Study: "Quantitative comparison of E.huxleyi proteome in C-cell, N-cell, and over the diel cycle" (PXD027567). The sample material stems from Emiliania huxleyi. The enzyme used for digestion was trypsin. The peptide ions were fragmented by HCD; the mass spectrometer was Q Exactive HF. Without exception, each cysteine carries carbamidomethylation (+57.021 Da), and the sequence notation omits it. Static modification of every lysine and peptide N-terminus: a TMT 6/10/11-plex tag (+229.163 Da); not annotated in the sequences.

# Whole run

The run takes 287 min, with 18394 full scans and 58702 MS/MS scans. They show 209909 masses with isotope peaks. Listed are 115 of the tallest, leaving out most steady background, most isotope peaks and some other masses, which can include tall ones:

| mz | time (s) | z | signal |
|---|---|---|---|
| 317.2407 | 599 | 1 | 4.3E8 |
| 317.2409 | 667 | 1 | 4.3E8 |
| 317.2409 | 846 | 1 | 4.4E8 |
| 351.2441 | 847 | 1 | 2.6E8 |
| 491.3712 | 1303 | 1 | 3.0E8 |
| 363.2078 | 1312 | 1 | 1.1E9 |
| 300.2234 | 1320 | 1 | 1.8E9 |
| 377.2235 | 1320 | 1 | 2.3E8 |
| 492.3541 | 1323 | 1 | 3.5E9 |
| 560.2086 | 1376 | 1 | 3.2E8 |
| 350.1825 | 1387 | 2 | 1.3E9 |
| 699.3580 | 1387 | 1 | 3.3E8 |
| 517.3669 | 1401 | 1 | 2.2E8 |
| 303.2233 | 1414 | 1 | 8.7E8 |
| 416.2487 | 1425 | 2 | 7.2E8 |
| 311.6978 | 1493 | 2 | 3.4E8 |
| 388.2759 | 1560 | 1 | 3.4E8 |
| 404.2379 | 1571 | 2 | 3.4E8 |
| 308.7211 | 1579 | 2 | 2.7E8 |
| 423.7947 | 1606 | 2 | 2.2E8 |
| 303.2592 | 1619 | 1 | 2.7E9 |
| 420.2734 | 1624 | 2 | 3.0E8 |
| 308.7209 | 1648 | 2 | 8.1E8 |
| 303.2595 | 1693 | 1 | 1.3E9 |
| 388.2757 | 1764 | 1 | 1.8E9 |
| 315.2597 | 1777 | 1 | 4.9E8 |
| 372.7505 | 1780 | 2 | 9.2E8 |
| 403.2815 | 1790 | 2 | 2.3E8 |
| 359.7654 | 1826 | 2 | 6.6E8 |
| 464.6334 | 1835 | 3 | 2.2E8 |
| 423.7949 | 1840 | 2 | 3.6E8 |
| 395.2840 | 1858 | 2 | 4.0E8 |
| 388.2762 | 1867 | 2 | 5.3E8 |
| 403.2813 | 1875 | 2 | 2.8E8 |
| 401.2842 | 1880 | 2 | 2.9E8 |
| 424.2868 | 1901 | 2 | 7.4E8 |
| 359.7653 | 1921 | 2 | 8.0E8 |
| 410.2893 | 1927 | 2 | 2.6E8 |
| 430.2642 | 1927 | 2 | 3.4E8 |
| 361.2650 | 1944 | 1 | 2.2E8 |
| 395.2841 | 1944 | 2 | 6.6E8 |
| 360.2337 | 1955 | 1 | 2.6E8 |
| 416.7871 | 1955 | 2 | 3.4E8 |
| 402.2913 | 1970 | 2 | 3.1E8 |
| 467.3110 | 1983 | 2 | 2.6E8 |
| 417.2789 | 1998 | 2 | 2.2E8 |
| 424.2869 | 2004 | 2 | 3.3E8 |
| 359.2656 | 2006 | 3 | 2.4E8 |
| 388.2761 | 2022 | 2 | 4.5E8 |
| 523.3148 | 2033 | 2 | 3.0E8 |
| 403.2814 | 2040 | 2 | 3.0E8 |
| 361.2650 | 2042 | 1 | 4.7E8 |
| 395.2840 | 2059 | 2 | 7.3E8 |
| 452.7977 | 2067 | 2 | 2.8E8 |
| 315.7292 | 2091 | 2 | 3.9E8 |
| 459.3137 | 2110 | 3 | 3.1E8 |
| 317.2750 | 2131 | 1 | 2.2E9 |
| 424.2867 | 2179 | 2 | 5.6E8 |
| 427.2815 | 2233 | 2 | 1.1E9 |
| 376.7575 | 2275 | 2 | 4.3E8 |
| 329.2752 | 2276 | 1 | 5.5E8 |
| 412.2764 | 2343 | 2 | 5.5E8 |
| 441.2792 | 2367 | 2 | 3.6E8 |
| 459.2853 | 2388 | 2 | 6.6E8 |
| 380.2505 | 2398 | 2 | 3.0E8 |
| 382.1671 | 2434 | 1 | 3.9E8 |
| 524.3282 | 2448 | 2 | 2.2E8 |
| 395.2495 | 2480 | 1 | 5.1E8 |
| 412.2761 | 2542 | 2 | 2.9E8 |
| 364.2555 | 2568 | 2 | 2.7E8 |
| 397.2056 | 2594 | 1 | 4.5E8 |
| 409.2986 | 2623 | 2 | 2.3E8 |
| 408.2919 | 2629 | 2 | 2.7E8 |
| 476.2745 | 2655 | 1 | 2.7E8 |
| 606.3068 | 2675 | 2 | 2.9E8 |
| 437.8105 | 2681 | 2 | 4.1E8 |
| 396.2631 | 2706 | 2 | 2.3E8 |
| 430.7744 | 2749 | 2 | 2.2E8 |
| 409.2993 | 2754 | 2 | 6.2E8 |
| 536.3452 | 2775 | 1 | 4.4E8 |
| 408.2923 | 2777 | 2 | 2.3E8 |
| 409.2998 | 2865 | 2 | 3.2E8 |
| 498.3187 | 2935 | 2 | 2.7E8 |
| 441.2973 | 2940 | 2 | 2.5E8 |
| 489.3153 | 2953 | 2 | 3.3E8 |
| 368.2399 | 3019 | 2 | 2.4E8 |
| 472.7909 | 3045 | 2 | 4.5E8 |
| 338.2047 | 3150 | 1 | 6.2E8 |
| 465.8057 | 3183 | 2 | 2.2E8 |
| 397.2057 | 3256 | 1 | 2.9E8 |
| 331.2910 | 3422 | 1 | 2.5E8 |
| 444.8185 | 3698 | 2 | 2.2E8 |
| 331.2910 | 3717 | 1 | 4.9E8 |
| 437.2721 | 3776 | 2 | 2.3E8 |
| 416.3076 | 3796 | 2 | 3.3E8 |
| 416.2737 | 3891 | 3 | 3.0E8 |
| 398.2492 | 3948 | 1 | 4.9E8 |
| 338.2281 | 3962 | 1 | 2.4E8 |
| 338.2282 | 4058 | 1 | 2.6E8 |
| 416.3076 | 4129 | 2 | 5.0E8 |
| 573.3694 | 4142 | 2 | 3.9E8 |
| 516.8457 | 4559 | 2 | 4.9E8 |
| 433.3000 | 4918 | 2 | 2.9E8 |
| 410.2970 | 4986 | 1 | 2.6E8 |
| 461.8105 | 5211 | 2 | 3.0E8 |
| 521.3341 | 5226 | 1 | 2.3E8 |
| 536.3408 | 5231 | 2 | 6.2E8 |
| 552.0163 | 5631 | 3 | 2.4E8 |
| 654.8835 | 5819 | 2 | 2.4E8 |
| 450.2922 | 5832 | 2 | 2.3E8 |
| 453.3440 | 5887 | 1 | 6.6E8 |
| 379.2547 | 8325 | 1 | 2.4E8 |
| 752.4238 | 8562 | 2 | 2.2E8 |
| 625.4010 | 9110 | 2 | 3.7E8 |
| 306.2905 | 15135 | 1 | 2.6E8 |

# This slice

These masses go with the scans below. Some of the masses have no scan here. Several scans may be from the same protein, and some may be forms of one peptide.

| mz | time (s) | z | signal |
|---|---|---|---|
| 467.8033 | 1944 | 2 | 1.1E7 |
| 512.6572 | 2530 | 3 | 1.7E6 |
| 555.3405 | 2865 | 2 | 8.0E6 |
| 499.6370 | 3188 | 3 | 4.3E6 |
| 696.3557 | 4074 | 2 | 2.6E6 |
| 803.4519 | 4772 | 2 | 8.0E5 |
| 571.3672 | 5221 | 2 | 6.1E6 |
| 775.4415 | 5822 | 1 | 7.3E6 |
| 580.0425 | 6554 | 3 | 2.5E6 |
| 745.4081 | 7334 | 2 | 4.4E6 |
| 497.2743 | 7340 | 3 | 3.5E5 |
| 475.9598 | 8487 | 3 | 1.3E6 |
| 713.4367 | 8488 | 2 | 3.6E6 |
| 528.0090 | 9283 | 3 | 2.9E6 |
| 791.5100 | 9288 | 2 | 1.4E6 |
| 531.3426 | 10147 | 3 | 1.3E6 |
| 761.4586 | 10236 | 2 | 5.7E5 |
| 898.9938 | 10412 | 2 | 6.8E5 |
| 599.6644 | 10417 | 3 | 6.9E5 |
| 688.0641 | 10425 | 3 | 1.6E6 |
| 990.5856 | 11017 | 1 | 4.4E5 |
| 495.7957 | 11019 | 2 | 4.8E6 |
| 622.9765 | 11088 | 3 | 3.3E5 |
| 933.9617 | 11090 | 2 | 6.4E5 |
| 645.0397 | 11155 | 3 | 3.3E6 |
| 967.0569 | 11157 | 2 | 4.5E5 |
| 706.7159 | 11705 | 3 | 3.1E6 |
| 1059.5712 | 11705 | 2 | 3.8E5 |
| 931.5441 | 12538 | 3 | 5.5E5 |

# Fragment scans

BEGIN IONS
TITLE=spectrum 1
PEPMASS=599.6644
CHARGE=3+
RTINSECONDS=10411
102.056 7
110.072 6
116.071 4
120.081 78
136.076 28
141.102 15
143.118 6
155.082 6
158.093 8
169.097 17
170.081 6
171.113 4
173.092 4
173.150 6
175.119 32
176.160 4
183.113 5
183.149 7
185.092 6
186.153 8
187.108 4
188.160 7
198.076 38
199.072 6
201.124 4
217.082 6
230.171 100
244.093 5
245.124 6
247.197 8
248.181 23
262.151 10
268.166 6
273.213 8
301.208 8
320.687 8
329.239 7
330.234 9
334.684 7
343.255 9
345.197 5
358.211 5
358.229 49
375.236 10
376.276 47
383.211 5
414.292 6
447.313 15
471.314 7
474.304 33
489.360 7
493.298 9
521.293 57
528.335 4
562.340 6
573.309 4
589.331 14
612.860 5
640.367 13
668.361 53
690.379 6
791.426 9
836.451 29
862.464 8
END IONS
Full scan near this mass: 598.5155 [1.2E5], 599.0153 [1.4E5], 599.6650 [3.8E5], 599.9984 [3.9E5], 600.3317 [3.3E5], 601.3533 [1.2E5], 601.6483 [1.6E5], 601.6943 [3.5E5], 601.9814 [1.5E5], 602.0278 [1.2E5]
Peak identities:
175.119: y1 +R
262.151: y2 +S
375.236: y3 +L
474.304: y4 +V
589.331: y5 +D
690.379: y6 +T
791.426: y7 +T
862.464: y8 +A
358.229: b1 +Q
521.293: b2 +Y
668.361: b3 +F
836.451: b5 +PA
158.093: y1-NH3
245.124: y2-NH3
358.211: y3-NH3
330.234: a1
493.298: a2
640.367: a3
141.102: internal-PA-CO
143.118: internal-AV-CO
155.082: internal-AT-H2O
169.097: internal-PA
171.113: internal-AV
173.092: internal-AT
183.113: internal-LS-H2O
199.072: internal-TD-H2O
201.124: internal-LS
217.082: internal-TD
268.166: internal-PAV
120.081: imm(F)
136.076: imm(Y)
230.171: whole tag
Leading candidate: QYFPAVATTDVLSR (high, 99%)

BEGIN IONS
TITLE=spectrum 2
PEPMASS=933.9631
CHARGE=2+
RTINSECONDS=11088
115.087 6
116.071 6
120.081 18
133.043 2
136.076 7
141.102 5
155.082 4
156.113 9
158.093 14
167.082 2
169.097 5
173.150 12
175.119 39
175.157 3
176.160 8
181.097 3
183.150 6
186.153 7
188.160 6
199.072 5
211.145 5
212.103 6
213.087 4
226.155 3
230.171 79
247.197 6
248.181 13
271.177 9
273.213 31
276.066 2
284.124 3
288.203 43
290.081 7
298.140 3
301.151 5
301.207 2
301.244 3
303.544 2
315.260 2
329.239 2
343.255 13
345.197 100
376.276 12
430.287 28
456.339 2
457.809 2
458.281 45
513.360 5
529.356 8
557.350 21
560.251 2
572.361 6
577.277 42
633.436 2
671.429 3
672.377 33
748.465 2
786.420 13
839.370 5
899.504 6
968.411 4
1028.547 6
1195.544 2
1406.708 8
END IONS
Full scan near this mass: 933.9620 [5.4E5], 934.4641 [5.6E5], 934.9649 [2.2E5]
Peak identities:
175.119: y1 +R
288.203: y2 +L
577.277: y4 +CE
839.370: y6 +FD
968.411: y7 +E
1195.544: y9 +NI
345.197: b1 +D
458.281: b2 +L
557.350: b3 +V
672.377: b4 +D
786.420: b5 +N
899.504: b6 +I
1028.547: b7 +E
158.093: y1-NH3
271.177: y2-NH3
560.251: y4-NH3
430.287: a2
529.356: a3
276.066: internal-DC
290.081: internal-CE
120.081: imm(F)
133.043: imm(C(cam))
230.171: whole tag
Leading candidate: DLVDNIEFDCELR (high, 99%)

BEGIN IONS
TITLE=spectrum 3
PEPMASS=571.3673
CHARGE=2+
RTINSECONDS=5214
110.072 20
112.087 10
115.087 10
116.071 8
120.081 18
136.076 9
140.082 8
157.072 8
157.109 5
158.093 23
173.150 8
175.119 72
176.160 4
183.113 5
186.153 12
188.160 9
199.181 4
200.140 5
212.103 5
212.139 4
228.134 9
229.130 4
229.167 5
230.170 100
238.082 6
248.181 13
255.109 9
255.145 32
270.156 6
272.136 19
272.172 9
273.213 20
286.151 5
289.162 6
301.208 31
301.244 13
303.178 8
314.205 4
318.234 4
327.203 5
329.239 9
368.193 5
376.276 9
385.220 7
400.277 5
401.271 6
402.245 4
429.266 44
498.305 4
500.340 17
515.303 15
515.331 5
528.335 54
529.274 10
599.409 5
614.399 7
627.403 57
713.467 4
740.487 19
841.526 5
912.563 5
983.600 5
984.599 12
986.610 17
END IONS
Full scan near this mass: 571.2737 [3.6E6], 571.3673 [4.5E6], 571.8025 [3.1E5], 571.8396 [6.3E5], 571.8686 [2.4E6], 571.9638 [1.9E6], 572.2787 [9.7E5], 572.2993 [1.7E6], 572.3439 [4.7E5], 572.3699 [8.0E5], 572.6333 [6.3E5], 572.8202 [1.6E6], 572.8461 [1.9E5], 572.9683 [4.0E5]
Peak identities:
175.119: y1 +R
289.162: y2 +N
402.245: y3 +L
515.331: y4 +L
614.399: y5 +V
713.467: y6 +V
841.526: y7 +Q
301.208: b1 +A
429.266: b2 +Q
528.335: b3 +V
627.403: b4 +V
740.487: b5 +L
157.109: y1-H2O
158.093: y1-NH3
272.136: y2-NH3
385.220: y3-NH3
498.305: y4-NH3
273.213: a1
401.271: a2
500.340: a3
599.409: a4
200.140: internal-QV-CO
228.134: internal-QV
327.203: internal-QVV
112.087: imm(R-NH3)
230.170: whole tag
Leading candidate: AQVVLLNR (high, 99%)

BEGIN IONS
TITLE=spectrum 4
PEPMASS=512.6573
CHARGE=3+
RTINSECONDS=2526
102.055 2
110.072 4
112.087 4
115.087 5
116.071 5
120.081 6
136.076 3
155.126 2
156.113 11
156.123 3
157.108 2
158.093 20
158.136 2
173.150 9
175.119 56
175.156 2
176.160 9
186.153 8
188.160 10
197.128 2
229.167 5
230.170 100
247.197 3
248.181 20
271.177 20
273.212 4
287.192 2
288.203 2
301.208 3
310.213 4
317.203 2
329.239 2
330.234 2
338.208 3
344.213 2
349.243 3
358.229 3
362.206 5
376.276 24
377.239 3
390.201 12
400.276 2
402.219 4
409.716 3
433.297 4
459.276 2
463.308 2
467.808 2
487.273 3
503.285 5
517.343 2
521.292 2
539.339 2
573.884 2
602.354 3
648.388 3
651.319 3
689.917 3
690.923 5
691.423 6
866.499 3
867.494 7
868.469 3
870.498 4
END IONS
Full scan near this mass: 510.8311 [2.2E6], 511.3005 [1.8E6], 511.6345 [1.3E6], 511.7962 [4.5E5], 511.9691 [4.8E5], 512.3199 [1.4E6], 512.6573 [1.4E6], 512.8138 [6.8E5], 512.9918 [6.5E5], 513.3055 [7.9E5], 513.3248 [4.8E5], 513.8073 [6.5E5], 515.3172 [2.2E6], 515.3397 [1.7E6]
Peak identities:
376.276: y1 +K
467.808: y4 2+ +SNK
517.343: y5 2+ +V
573.884: y6 2+ +I
390.201: b1 +C
503.285: b2 +I
602.354: b3 +V
362.206: a1
230.170: whole tag
Leading candidate: CIVSNKK (fairly high, 90%)

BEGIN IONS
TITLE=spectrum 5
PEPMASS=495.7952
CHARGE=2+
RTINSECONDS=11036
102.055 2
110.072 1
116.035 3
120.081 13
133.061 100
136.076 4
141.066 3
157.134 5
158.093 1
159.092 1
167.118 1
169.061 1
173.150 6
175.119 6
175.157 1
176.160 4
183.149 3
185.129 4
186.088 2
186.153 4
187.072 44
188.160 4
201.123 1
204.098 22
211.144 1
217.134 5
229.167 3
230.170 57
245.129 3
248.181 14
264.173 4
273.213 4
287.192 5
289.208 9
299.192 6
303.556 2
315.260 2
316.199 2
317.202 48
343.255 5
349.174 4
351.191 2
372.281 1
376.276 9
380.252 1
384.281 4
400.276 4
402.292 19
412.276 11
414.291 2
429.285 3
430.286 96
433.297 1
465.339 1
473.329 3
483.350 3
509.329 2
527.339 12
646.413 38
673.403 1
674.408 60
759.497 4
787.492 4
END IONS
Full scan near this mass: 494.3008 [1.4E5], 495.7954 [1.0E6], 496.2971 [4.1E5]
Peak identities:
133.061: y1 +N
204.098: y2 +A
317.202: b1 +S
430.286: b2 +L
527.339: b3 +P
674.408: b4 +F
787.492: b5 +L
116.035: y1-NH3
186.088: y2-H2O
187.072: y2-NH3
412.276: b2-H2O
509.329: b3-H2O
289.208: a1
402.292: a2
646.413: a4
759.497: a5
157.134: internal-LA-CO
183.149: internal-LP-CO
185.129: internal-LA
211.144: internal-LP
217.134: internal-PF-CO
245.129: internal-PF
120.081: imm(F)
230.170: whole tag
Leading candidate: SLPFLAN (high, 98%)

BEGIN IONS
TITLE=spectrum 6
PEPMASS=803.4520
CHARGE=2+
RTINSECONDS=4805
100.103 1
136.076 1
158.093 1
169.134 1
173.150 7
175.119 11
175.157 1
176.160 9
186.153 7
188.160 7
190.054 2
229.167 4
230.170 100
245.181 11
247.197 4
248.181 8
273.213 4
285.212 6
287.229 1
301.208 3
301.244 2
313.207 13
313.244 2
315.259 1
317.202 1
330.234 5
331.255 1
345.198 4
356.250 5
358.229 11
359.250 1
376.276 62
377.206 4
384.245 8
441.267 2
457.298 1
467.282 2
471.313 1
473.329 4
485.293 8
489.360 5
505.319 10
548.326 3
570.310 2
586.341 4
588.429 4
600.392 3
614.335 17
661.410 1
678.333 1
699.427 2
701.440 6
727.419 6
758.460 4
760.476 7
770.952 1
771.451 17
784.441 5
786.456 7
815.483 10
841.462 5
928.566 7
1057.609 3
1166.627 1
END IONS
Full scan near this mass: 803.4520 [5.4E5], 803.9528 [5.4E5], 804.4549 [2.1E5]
Peak identities:
376.276: y1 +K
505.319: y2 +E
701.440: y4 +PV
758.460: y5 +G
815.483: y6 +G
928.566: y7 +L
1057.609: y8 +E
377.206: b1 +M(ox)
678.333: b4 +ATE
359.250: y1-NH3
384.245: b2-CH4SO
485.293: b3-CH4SO
614.335: b4-CH4SO
727.419: b5-CH4SO
784.441: b6-CH4SO
841.462: b7-CH4SO
1166.627: b10-CH4SO
771.451: precursor-CH4SO 2+
230.170: whole tag
Leading candidate: M(ox)ATELGGPVEK (high, 99%)

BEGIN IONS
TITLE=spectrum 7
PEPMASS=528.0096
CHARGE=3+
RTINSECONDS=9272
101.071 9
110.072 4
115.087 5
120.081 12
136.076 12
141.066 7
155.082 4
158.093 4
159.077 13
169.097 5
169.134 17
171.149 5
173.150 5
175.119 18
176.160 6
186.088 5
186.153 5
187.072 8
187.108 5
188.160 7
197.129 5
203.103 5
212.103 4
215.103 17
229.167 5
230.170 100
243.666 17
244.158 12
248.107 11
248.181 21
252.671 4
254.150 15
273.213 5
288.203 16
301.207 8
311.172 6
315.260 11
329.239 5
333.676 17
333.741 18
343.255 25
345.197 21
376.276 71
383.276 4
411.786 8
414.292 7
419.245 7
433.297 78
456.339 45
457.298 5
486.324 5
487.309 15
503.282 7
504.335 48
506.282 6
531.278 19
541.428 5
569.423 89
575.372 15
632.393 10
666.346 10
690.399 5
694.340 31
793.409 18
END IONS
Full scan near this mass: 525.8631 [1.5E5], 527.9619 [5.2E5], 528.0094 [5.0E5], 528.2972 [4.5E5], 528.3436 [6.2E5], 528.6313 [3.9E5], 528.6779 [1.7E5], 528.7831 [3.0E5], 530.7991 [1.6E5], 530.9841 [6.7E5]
Peak identities:
376.276: y1 +K
504.335: y2 +Q
252.671: y2 2+
575.372: y3 +A
632.393: y4 +G
343.255: b1 +I
456.339: b2 +L
569.423: b3 +I
486.324: y2-H2O
487.309: y2-NH3
244.158: y2-NH3 2+
315.260: a1
541.428: a3
186.088: internal-GGA
254.150: internal-PVG
311.172: internal-PVGG
101.071: imm(Q)
230.170: whole tag
Leading candidate: ILIPVGGAGAQK (high, 99%)

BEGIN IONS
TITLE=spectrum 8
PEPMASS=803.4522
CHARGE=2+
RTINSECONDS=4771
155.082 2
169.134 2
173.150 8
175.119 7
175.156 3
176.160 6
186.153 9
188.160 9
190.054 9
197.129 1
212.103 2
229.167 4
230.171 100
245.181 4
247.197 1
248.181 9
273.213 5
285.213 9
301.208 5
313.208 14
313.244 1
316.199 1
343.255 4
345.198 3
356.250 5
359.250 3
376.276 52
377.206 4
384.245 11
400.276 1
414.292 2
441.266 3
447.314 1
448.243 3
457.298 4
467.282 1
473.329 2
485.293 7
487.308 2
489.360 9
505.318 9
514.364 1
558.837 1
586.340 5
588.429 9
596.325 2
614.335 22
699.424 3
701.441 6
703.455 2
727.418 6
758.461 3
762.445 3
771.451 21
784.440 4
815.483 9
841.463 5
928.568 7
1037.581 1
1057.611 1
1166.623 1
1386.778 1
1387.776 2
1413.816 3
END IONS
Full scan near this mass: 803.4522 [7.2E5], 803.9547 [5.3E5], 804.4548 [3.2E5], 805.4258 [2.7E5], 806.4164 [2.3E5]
The same precursor as scan 6. The peaks in common include scan 6's b1, y1, y2, y4, y5, y6, y7 and y8.
Peak identities:
376.276: y1 +K
505.318: y2 +E
701.441: y4 +PV
758.461: y5 +G
815.483: y6 +G
928.568: y7 +L
1057.611: y8 +E
377.206: b1 +M(ox)
448.243: b2 +A
359.250: y1-NH3
487.308: y2-H2O
384.245: b2-CH4SO
485.293: b3-CH4SO
614.335: b4-CH4SO
727.418: b5-CH4SO
784.440: b6-CH4SO
841.463: b7-CH4SO
1037.581: b9-CH4SO
1166.623: b10-CH4SO
771.451: precursor-CH4SO 2+
212.103: internal-GGP
230.171: whole tag
Leading candidate: M(ox)ATELGGPVEK (high, 99%)

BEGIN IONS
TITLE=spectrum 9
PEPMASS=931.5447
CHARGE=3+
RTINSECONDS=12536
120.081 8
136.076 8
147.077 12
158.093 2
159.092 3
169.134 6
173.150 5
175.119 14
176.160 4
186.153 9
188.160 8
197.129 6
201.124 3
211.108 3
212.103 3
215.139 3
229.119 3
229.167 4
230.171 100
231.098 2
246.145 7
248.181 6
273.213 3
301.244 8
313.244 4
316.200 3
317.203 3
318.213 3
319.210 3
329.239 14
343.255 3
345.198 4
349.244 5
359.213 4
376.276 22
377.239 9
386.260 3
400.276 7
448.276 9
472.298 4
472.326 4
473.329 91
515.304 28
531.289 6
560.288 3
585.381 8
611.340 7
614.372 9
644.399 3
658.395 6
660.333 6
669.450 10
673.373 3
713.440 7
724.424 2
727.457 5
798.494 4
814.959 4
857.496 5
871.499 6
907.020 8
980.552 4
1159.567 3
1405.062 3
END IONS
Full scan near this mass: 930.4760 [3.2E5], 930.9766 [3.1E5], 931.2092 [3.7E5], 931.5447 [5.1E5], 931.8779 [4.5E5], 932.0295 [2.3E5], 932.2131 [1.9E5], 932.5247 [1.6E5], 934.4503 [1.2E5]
Peak identities:
376.276: y1 +K
473.329: y2 +P
669.450: y4 +PV
329.239: b1 +V
400.276: b2 +A
515.304: b3 +D
614.372: b4 +V
727.457: b5 +L
798.494: b6 +A
658.395: b8 2+ +CK
814.959: b11 2+ +PSE
871.499: b12 2+ +L
907.020: b13 2+ +A
980.552: b14 2+ +F
301.244: a1
169.134: internal-PV-CO
197.129: internal-PV
120.081: imm(F)
136.076: imm(Y)
230.171: whole tag
Leading candidate: VADVLACKPSELAFYPVPK via the M+1 peak (high, 99%)

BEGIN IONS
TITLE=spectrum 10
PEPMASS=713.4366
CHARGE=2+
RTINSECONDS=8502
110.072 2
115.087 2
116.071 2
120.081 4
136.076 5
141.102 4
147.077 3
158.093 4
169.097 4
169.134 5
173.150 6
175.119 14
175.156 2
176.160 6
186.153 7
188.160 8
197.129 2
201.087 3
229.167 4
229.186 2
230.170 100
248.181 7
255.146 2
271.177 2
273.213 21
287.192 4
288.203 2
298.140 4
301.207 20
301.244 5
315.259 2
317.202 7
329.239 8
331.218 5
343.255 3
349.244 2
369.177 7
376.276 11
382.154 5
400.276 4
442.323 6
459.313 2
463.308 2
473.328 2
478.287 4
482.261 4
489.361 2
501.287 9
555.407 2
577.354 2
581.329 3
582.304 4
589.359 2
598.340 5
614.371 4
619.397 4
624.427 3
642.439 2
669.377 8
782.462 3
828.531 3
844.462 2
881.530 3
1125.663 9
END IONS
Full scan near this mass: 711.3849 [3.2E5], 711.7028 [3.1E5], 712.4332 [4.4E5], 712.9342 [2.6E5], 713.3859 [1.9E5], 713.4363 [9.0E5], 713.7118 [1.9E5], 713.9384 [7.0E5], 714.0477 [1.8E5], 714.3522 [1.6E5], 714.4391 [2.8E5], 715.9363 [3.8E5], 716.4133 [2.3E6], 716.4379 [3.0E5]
Peak identities:
175.119: y1 +R
288.203: y2 +I
828.531: y8
1125.663: y11 +PAE
301.207: b1 +A
598.340: b4 +PAE
669.377: b5 +A
782.462: b6 +I
881.530: b7 +V
158.093: y1-NH3
271.177: y2-NH3
273.213: a1
298.140: internal-PAE
369.177: internal-PAEA
482.261: internal-PAEAI
581.329: internal-PAEAIV
230.170: whole tag
Leading candidate: APAEAIVVGTIR (high, 99%)

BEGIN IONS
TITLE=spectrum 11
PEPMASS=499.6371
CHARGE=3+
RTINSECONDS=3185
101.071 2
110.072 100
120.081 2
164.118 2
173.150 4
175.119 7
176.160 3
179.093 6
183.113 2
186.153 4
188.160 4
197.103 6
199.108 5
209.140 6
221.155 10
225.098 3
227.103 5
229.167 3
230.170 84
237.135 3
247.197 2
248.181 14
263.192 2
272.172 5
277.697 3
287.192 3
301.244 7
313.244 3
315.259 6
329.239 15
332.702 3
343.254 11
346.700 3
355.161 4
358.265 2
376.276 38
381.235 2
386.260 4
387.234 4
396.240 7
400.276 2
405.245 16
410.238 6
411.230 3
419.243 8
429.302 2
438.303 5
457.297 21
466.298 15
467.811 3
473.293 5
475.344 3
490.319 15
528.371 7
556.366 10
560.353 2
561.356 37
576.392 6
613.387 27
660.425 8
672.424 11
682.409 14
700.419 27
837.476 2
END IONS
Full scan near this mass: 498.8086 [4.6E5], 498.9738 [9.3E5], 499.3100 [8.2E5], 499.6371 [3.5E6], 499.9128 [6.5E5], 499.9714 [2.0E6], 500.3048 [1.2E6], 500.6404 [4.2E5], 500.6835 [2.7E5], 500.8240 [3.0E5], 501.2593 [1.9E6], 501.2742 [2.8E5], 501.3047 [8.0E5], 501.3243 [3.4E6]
Peak identities:
376.276: y1 +K
490.319: y2 +N
561.356: y3 +A
660.425: y4 +V
343.254: b1 +L
457.297: b2 +N
556.366: b3 +V
613.387: b4 +G
700.419: b5 +S
837.476: b6 +H
419.243: b6 2+
358.265: y1-H2O
473.293: y2-NH3
682.409: b5-H2O
410.238: b6-H2O 2+
315.259: a1
429.302: a2
528.371: a3
672.424: a5
197.103: internal-SH-CO
209.140: internal-HV-CO
225.098: internal-SH
237.135: internal-HV
110.072: imm(H)
230.170: whole tag
Leading candidate: LNVGSHVANK (high, 99%)

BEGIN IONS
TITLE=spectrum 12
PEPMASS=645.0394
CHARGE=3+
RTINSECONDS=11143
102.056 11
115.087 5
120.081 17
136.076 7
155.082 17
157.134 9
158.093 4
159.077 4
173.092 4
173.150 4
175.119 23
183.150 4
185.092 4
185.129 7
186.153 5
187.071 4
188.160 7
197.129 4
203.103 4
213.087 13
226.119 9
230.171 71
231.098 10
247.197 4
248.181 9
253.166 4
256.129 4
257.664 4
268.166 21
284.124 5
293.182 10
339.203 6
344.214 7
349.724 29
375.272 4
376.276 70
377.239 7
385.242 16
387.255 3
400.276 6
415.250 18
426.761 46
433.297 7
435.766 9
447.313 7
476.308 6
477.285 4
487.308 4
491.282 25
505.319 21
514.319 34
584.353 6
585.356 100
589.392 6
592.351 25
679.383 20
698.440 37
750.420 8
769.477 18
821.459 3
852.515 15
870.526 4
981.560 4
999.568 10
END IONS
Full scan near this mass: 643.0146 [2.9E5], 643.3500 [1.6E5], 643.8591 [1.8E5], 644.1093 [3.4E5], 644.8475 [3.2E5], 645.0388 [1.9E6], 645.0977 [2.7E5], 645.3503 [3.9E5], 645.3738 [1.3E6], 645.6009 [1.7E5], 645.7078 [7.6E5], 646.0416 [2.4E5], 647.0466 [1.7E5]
Peak identities:
376.276: y1 +K
505.319: y2 +E
253.166: y2 2+
592.351: y3 +S
679.383: y4 +S
750.420: y5 +A
821.459: y6 +A
344.214: b1 +N
415.250: b2 +A
514.319: b3 +V
585.356: b4 +A
698.440: b5 +L
769.477: b6 +A
870.526: b7 +T
999.568: b8 +E
487.308: y2-H2O
852.515: b7-H2O
981.560: b8-H2O
387.255: a2
155.082: internal-AT-H2O
157.134: internal-AL-CO
159.077: internal-AS
173.092: internal-AT
185.129: internal-AL
203.103: internal-TE-CO
213.087: internal-TE-H2O
231.098: internal-TE
102.056: imm(E)
230.171: whole tag
Leading candidate: NAVALATELAASSEK (high, 99%)

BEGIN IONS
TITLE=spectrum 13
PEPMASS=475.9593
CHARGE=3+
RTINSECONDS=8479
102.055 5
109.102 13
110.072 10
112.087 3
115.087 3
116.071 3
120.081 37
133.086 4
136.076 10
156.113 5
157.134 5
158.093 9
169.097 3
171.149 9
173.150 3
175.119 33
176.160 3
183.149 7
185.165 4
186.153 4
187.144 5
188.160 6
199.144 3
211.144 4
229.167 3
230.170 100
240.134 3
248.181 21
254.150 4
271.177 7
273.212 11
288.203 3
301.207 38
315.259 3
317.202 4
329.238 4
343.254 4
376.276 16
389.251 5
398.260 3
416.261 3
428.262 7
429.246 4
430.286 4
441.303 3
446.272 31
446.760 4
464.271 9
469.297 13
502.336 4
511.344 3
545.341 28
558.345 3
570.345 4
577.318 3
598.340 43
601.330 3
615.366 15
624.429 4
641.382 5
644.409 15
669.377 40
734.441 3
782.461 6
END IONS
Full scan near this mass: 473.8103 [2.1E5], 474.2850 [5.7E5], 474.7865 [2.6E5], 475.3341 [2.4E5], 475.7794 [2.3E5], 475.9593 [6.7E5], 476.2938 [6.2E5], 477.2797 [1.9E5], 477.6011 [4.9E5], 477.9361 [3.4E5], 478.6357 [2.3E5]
The same neutral mass as scan 10, in a different charge state and at about the same time. Shared peaks include scan 10's b1, b4, b5, b6, y1 and y2.
Peak identities:
175.119: y1 +R
288.203: y2 +I
389.251: y3 +T
446.272: y4 +G
545.341: y5 +V
644.409: y6 +V
301.207: b1 +A
398.260: b2 +P
469.297: b3 +A
598.340: b4 +E
669.377: b5 +A
782.461: b6 +I
158.093: y1-NH3
271.177: y2-NH3
428.262: y4-H2O
429.246: y4-NH3
273.212: a1
441.303: a3
570.345: a4
641.382: a5
169.097: internal-PA
171.149: internal-VV-CO
199.144: internal-VV
102.055: imm(E)
112.087: imm(R-NH3)
230.170: whole tag
Leading candidate: APAEAIVVGTIR (high, 99%)

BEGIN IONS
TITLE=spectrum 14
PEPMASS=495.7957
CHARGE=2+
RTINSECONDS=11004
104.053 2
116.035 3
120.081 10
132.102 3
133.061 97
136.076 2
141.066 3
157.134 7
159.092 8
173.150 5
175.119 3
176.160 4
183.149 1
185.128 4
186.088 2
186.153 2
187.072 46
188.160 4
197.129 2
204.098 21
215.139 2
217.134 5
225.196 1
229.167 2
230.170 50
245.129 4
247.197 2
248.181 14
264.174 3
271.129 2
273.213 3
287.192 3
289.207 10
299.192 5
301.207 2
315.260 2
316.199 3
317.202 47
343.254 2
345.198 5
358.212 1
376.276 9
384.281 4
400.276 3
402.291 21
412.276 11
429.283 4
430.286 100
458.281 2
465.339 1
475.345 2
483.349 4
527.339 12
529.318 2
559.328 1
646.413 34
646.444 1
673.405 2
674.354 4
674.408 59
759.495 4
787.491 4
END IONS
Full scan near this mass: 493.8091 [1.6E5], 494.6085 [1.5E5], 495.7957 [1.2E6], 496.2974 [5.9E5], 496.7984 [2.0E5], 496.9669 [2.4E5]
The same precursor as scan 5. The peaks in common include that scan's b1, b2, b3, b4, b5, y1 and y2.
Peak identities:
133.061: y1 +N
204.098: y2 +A
317.202: b1 +S
430.286: b2 +L
527.339: b3 +P
674.408: b4 +F
787.491: b5 +L
116.035: y1-NH3
186.088: y2-H2O
187.072: y2-NH3
412.276: b2-H2O
289.207: a1
402.291: a2
646.413: a4
759.495: a5
157.134: internal-LA-CO
185.128: internal-LA
217.134: internal-PF-CO
245.129: internal-PF
358.212: internal-LPF
120.081: imm(F)
230.170: whole tag
Leading candidate: SLPFLAN (high, 98%)

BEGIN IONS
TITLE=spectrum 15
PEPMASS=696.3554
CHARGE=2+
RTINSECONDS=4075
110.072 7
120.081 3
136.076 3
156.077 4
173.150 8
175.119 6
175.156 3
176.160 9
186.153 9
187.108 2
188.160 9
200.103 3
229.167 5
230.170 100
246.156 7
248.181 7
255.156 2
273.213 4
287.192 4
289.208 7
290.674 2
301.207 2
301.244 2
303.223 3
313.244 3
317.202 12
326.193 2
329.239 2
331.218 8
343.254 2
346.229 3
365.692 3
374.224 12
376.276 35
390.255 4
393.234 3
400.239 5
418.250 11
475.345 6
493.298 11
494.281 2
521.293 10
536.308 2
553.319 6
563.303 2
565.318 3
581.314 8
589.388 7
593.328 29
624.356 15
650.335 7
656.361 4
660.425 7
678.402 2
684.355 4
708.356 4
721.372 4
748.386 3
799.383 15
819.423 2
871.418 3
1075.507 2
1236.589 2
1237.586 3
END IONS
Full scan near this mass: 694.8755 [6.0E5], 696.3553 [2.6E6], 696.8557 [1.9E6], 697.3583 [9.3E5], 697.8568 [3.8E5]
Peak identities:
376.276: y1 +K
536.308: y2 +C
593.328: y3 +G
708.356: y4 +D
871.418: y5 +Y
1075.507: y7 +GF
317.202: b1 +S
374.224: b2 +G
521.293: b3 +F
684.355: b4 +Y
799.383: b5 +D
289.208: a1
346.229: a2
493.298: a3
656.361: a4
120.081: imm(F)
136.076: imm(Y)
230.170: whole tag
Leading candidate: SGFYDGCK (high, 99%)

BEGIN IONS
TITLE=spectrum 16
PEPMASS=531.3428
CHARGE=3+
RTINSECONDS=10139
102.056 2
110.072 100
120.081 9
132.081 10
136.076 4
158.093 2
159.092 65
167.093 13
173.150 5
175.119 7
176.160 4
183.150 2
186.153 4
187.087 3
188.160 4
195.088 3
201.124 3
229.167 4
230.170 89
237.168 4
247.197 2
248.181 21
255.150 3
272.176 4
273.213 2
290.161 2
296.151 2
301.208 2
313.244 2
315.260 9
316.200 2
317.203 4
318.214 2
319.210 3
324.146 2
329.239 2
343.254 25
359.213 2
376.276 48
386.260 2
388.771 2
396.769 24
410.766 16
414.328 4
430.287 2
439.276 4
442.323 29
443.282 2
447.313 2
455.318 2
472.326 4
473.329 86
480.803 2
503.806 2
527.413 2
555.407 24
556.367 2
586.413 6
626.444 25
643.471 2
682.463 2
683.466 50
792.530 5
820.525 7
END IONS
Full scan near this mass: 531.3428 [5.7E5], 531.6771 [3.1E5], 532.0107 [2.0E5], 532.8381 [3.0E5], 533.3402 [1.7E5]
Peak identities:
376.276: y1 +K
473.329: y2 +P
237.168: y2 2+
586.413: y3 +I
343.254: b1 +L
442.323: b2 +V
555.407: b3 +L
626.444: b4 +A
683.466: b5 +G
820.525: b6 +H
410.766: b6 2+
503.806: b7 2+ +W
455.318: y2-H2O
315.260: a1
414.328: a2
527.413: a3
792.530: a6
167.093: internal-GH-CO
195.088: internal-GH
296.151: internal-HW-CO
324.146: internal-HW
110.072: imm(H)
159.092: imm(W)
230.170: whole tag
Leading candidate: LVLAGHWIPK (high, 99%)

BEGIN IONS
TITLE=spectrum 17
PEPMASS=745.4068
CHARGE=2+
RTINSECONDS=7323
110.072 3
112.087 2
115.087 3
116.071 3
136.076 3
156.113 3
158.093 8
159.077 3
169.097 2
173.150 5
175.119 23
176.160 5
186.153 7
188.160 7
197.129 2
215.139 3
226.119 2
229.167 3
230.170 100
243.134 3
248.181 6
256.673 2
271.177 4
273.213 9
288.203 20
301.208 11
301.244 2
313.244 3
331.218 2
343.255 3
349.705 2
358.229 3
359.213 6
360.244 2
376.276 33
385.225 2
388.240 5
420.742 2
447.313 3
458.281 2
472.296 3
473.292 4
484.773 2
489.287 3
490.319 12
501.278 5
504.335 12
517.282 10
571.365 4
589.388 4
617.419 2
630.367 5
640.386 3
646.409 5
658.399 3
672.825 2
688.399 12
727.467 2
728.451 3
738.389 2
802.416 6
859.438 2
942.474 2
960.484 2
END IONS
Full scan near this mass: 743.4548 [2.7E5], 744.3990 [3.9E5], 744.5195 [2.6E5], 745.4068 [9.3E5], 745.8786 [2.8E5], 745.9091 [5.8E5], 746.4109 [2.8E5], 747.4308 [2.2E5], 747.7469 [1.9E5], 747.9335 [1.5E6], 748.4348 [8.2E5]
Peak identities:
175.119: y1 +R
288.203: y2 +L
688.399: y6
301.208: b1 +A
388.240: b2 +S
517.282: b3 +E
630.367: b4 +L
802.416: b6 +GD
859.438: b7 +G
960.484: b8 +T
158.093: y1-NH3
271.177: y2-NH3
942.474: b8-H2O
273.213: a1
360.244: a2
489.287: a3
112.087: imm(R-NH3)
230.170: whole tag
Leading candidate: ASELGDGTLELR (high, 99%)

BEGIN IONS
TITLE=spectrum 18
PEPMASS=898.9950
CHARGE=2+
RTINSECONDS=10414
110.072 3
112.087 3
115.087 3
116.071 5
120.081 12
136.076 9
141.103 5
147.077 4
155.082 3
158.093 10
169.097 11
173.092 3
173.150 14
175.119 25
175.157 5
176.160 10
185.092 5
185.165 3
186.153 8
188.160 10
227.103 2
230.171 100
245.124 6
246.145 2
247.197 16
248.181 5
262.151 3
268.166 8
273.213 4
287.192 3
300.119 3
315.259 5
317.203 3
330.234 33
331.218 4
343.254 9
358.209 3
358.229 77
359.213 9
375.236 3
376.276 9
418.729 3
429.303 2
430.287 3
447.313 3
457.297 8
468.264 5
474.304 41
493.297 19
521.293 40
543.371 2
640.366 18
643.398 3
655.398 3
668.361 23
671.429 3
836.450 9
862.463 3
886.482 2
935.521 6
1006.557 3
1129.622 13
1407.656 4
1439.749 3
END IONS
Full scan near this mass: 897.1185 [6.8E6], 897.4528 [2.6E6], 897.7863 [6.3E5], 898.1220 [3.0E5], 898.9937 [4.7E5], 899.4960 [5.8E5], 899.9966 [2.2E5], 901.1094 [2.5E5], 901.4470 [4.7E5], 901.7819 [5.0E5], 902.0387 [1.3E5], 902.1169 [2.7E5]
The same neutral mass as scan 1, in a different charge state and at about the same time. Shared peaks include that scan's b2, b3, b5, y1, y2, y3, y4 and y8.
Peak identities:
175.119: y1 +R
262.151: y2 +S
375.236: y3 +L
474.304: y4 +V
862.463: y8
1129.622: y11 +PAV
1439.749: y13 +YF
358.229: b1 +Q
521.293: b2 +Y
668.361: b3 +F
836.450: b5 +PA
935.521: b6 +V
1006.557: b7 +A
158.093: y1-NH3
245.124: y2-NH3
358.209: y3-NH3
330.234: a1
493.297: a2
640.366: a3
141.103: internal-PA-CO
155.082: internal-AT-H2O
169.097: internal-PA
173.092: internal-AT
268.166: internal-PAV
112.087: imm(R-NH3)
120.081: imm(F)
136.076: imm(Y)
230.171: whole tag
Leading candidate: QYFPAVATTDVLSR (high, 99%)

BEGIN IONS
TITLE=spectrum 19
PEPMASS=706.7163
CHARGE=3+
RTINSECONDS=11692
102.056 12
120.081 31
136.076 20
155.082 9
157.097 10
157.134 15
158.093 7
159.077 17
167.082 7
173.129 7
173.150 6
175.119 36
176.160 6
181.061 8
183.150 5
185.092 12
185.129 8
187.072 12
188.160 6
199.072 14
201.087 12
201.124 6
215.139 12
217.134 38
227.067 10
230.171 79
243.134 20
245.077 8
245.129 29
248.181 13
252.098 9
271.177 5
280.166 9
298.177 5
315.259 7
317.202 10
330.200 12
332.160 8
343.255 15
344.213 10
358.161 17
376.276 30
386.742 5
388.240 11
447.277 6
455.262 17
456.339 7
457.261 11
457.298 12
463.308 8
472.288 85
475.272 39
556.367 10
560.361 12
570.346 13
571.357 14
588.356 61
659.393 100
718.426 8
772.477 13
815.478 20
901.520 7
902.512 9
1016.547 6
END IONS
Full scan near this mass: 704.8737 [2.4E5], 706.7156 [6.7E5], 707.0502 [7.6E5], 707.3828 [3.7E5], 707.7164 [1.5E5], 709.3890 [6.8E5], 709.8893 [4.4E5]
Peak identities:
175.119: y1 +R
472.288: y4 +PSL
571.357: y5 +V
718.426: y6 +F
815.478: y7 +P
902.512: y8 +S
317.202: b1 +S
388.240: b2 +A
475.272: b3 +S
588.356: b4 +I
659.393: b5 +A
772.477: b6 +L
901.520: b7 +E
1016.547: b8 +D
158.093: y1-NH3
271.177: y2-NH3
455.262: y4-NH3
457.261: b3-H2O
570.346: b4-H2O
447.277: a3
560.361: a4
157.097: internal-SP-CO
157.134: internal-IA-CO
159.077: internal-AS
167.082: internal-SP-H2O
173.129: internal-SI-CO
185.092: internal-SP
185.129: internal-IA
187.072: internal-DA
201.087: internal-AE
201.124: internal-SI
215.139: internal-LE-CO
217.134: internal-PF-CO
227.067: internal-ED-H2O
243.134: internal-LE
245.077: internal-ED
245.129: internal-PF
280.166: internal-PSL-H2O
298.177: internal-PSL
332.160: internal-SPF
358.161: internal-LED
102.056: imm(E)
120.081: imm(F)
230.171: whole tag
Leading candidate: SASIALEDAESPFVPSLR (high, 99%)

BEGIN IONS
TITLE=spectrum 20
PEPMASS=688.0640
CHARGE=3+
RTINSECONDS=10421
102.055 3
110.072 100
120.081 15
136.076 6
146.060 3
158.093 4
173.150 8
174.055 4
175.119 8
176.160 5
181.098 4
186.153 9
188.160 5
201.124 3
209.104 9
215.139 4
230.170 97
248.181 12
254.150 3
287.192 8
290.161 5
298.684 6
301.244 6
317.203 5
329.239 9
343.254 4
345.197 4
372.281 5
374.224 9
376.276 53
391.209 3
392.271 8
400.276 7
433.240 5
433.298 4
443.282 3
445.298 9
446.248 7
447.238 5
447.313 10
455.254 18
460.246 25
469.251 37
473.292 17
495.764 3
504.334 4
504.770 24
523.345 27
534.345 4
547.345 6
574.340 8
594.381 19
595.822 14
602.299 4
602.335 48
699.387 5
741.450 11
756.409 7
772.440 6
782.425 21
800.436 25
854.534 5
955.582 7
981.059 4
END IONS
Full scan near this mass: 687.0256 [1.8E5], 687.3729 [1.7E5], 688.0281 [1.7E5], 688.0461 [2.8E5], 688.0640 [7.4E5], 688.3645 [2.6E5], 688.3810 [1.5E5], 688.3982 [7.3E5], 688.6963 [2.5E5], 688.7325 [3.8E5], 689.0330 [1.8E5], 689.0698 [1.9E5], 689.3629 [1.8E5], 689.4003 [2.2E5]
Peak identities:
376.276: y1 +K
523.345: y2 +F
594.381: y3 +A
741.450: y4 +F
854.534: y5 +L
955.582: y6 +T
317.203: b1 +S
374.224: b2 +G
473.292: b3 +V
602.335: b4 +E
699.387: b5 +P
800.436: b6 +T
469.251: b7 2+ +H
504.770: b8 2+ +A
782.425: b6-H2O
460.246: b7-H2O 2+
495.764: b8-H2O 2+
595.822: b10-H2O 2+
445.298: a3
574.340: a4
772.440: a6
201.124: internal-VT
209.104: internal-HA
215.139: internal-TL
102.055: imm(E)
110.072: imm(H)
120.081: imm(F)
230.170: whole tag
Leading candidate: SGVEPTHAVTLFAFK (high, 99%)

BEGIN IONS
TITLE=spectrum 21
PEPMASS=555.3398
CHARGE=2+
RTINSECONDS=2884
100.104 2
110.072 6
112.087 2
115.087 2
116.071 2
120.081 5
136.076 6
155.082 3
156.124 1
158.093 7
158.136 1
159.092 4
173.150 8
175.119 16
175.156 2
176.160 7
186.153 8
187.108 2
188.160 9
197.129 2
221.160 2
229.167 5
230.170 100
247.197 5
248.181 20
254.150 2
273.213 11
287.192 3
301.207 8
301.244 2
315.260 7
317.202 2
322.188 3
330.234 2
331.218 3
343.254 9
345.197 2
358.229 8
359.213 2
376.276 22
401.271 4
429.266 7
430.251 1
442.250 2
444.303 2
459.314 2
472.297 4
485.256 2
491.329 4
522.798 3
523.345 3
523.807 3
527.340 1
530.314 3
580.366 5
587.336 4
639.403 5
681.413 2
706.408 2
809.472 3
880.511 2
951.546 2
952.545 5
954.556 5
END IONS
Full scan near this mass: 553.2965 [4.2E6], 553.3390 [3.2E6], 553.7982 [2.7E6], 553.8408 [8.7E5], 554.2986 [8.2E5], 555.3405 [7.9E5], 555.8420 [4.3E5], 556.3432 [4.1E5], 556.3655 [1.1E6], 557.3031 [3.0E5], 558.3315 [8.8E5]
Peak identities:
376.276: y1 +K
523.345: y2 +F
580.366: y3 +G
681.413: y4 +T
809.472: y6 +GA
301.207: b1 +A
358.229: b2 +G
429.266: b3 +A
530.314: b4 +T
587.336: b5 +G
273.213: a1
330.234: a2
401.271: a3
120.081: imm(F)
230.170: whole tag
Leading candidate: AGATGFK (high, 99%)

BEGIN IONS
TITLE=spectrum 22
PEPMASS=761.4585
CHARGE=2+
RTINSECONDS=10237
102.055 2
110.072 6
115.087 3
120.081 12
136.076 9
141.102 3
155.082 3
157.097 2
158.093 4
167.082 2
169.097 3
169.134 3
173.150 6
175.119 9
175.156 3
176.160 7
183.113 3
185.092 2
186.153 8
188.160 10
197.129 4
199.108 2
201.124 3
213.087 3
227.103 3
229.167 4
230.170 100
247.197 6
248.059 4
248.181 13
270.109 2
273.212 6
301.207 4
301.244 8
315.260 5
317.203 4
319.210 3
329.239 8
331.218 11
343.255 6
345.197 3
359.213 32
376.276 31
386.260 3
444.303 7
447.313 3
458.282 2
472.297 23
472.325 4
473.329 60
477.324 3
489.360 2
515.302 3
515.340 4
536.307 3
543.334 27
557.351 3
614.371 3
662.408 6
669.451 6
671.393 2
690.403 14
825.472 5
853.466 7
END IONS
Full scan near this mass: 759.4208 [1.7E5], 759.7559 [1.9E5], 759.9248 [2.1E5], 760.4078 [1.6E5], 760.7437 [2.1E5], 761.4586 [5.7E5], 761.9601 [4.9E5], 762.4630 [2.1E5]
Peak identities:
376.276: y1 +K
473.329: y2 +P
669.451: y4 +PV
359.213: b1 +E
472.297: b2 +L
543.334: b3 +A
690.403: b4 +F
853.466: b5 +Y
331.218: a1
444.303: a2
515.340: a3
662.408: a4
825.472: a5
169.134: internal-PV-CO
197.129: internal-PV
102.055: imm(E)
120.081: imm(F)
136.076: imm(Y)
230.170: whole tag
Leading candidate: ELAFYPVPK (high, 99%)

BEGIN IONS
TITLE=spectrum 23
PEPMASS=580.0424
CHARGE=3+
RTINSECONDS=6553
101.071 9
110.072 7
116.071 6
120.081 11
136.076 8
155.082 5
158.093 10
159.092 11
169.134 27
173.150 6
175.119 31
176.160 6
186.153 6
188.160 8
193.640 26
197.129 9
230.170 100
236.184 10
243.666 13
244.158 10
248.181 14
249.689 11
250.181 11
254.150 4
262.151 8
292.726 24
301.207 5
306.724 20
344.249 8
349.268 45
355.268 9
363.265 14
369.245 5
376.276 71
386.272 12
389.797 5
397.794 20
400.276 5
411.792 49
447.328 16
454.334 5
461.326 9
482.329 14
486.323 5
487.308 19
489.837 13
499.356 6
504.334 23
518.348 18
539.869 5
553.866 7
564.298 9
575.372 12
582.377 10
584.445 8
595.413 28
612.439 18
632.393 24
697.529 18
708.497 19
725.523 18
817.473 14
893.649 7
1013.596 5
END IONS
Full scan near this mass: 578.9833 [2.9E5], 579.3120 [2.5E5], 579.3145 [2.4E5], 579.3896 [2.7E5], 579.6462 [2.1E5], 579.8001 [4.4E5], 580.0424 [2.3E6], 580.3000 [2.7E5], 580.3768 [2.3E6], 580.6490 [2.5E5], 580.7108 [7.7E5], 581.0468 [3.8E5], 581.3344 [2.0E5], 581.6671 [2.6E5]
Compared with scan 7, the neutral mass is about 156.10 Da heavier. The peaks in common include that scan's y1, y2, y3 and y4. Moved by the same mass: scan 7's b1 to 499.356 (b2 here), b2 to 612.439 (b3 here), b3 to 725.523 (b4 here).
Peak identities:
376.276: y1 +K
504.334: y2 +Q
575.372: y3 +A
632.393: y4 +G
817.473: y7 +GGA
1013.596: y9 +PV
386.272: b1 +R
193.640: b1 2+
499.356: b2 +I
250.181: b2 2+
612.439: b3 +L
306.724: b3 2+
725.523: b4 +I
363.265: b4 2+
411.792: b5 2+ +P
461.326: b6 2+ +V
489.837: b7 2+ +G
518.348: b8 2+ +G
553.866: b9 2+ +A
582.377: b10 2+ +G
486.323: y2-H2O
487.308: y2-NH3
244.158: y2-NH3 2+
482.329: b2-NH3
595.413: b3-NH3
708.497: b4-NH3
584.445: a3
697.529: a4
169.134: internal-PV-CO
197.129: internal-PV
254.150: internal-PVG
101.071: imm(Q)
230.170: whole tag
Leading candidate: RILIPVGGAGAQK (high, 99%)

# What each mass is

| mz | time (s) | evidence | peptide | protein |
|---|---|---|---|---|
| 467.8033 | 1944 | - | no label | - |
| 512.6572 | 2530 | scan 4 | CIVSNKK | Uncharacterized protein (A0A6S9ZYU4) |
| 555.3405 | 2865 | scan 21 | AGATGFK | Uncharacterized protein (A0A6S9ZYU4) |
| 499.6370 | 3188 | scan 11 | LNVGSHVANK | Uncharacterized protein (A0A6S9ZYU4) |
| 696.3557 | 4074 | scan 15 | SGFYDGCK | Uncharacterized protein (A0A6S9ZYU4) |
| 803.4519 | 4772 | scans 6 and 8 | M(ox)ATELGGPVEK | Uncharacterized protein (A0A6S9ZYU4) |
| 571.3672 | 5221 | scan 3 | AQVVLLNR | Uncharacterized protein (A0A6S9ZYU4) |
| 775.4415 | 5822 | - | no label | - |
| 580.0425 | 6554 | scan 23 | RILIPVGGAGAQK | Uncharacterized protein (A0A6S9ZYU4) |
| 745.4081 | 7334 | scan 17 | ASELGDGTLELR | Uncharacterized protein (A0A6S9ZYU4) |
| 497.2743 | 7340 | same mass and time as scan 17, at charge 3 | ASELGDGTLELR | Uncharacterized protein (A0A6S9ZYU4) |
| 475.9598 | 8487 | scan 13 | APAEAIVVGTIR | Uncharacterized protein (A0A6S9ZYU4) |
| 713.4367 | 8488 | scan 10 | APAEAIVVGTIR | Uncharacterized protein (A0A6S9ZYU4) |
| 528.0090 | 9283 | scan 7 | ILIPVGGAGAQK | Uncharacterized protein (A0A6S9ZYU4) |
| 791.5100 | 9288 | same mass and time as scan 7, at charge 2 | ILIPVGGAGAQK | Uncharacterized protein (A0A6S9ZYU4) |
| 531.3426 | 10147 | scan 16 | LVLAGHWIPK | Uncharacterized protein (A0A6S9ZYU4) |
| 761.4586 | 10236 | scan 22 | ELAFYPVPK | Uncharacterized protein (A0A6S9ZYU4) |
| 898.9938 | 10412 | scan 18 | QYFPAVATTDVLSR | Uncharacterized protein (A0A6S9ZYU4) |
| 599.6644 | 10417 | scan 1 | QYFPAVATTDVLSR | Uncharacterized protein (A0A6S9ZYU4) |
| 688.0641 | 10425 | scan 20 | SGVEPTHAVTLFAFK | Uncharacterized protein (A0A6S9ZYU4) |
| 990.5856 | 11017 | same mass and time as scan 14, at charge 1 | SLPFLAN | Uncharacterized protein (A0A6S9ZYU4) |
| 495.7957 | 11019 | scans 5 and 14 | SLPFLAN | Uncharacterized protein (A0A6S9ZYU4) |
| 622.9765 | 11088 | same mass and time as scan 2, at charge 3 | DLVDNIEFDCELR | Uncharacterized protein (A0A6S9ZYU4) |
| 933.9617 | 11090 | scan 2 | DLVDNIEFDCELR | Uncharacterized protein (A0A6S9ZYU4) |
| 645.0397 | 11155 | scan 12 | NAVALATELAASSEK | Uncharacterized protein (A0A6S9ZYU4) |
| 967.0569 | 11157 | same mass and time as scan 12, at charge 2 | NAVALATELAASSEK | Uncharacterized protein (A0A6S9ZYU4) |
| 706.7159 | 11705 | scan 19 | SASIALEDAESPFVPSLR | Uncharacterized protein (A0A6S9ZYU4) |
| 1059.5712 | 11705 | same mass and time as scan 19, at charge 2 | SASIALEDAESPFVPSLR | Uncharacterized protein (A0A6S9ZYU4) |
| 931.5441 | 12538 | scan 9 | VADVLACKPSELAFYPVPK via the M+1 peak | Uncharacterized protein (A0A6S9ZYU4) |

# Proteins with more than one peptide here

- Scans 1, 2, 3, 4, 5, 6, 7, 8, 9, 10, 11, 12, 13, 14, 15, 16, 17, 18, 19, 20, 21, 22 and 23: 19 peptides of Uncharacterized protein (EHUX00137_LOCUS18385, A0A6S9ZYU4). These scans cover residues 87-122, 131-149, 201-211, 308-330, 341-353, 418-465, 482-493 and 518-554 of its 554 residues.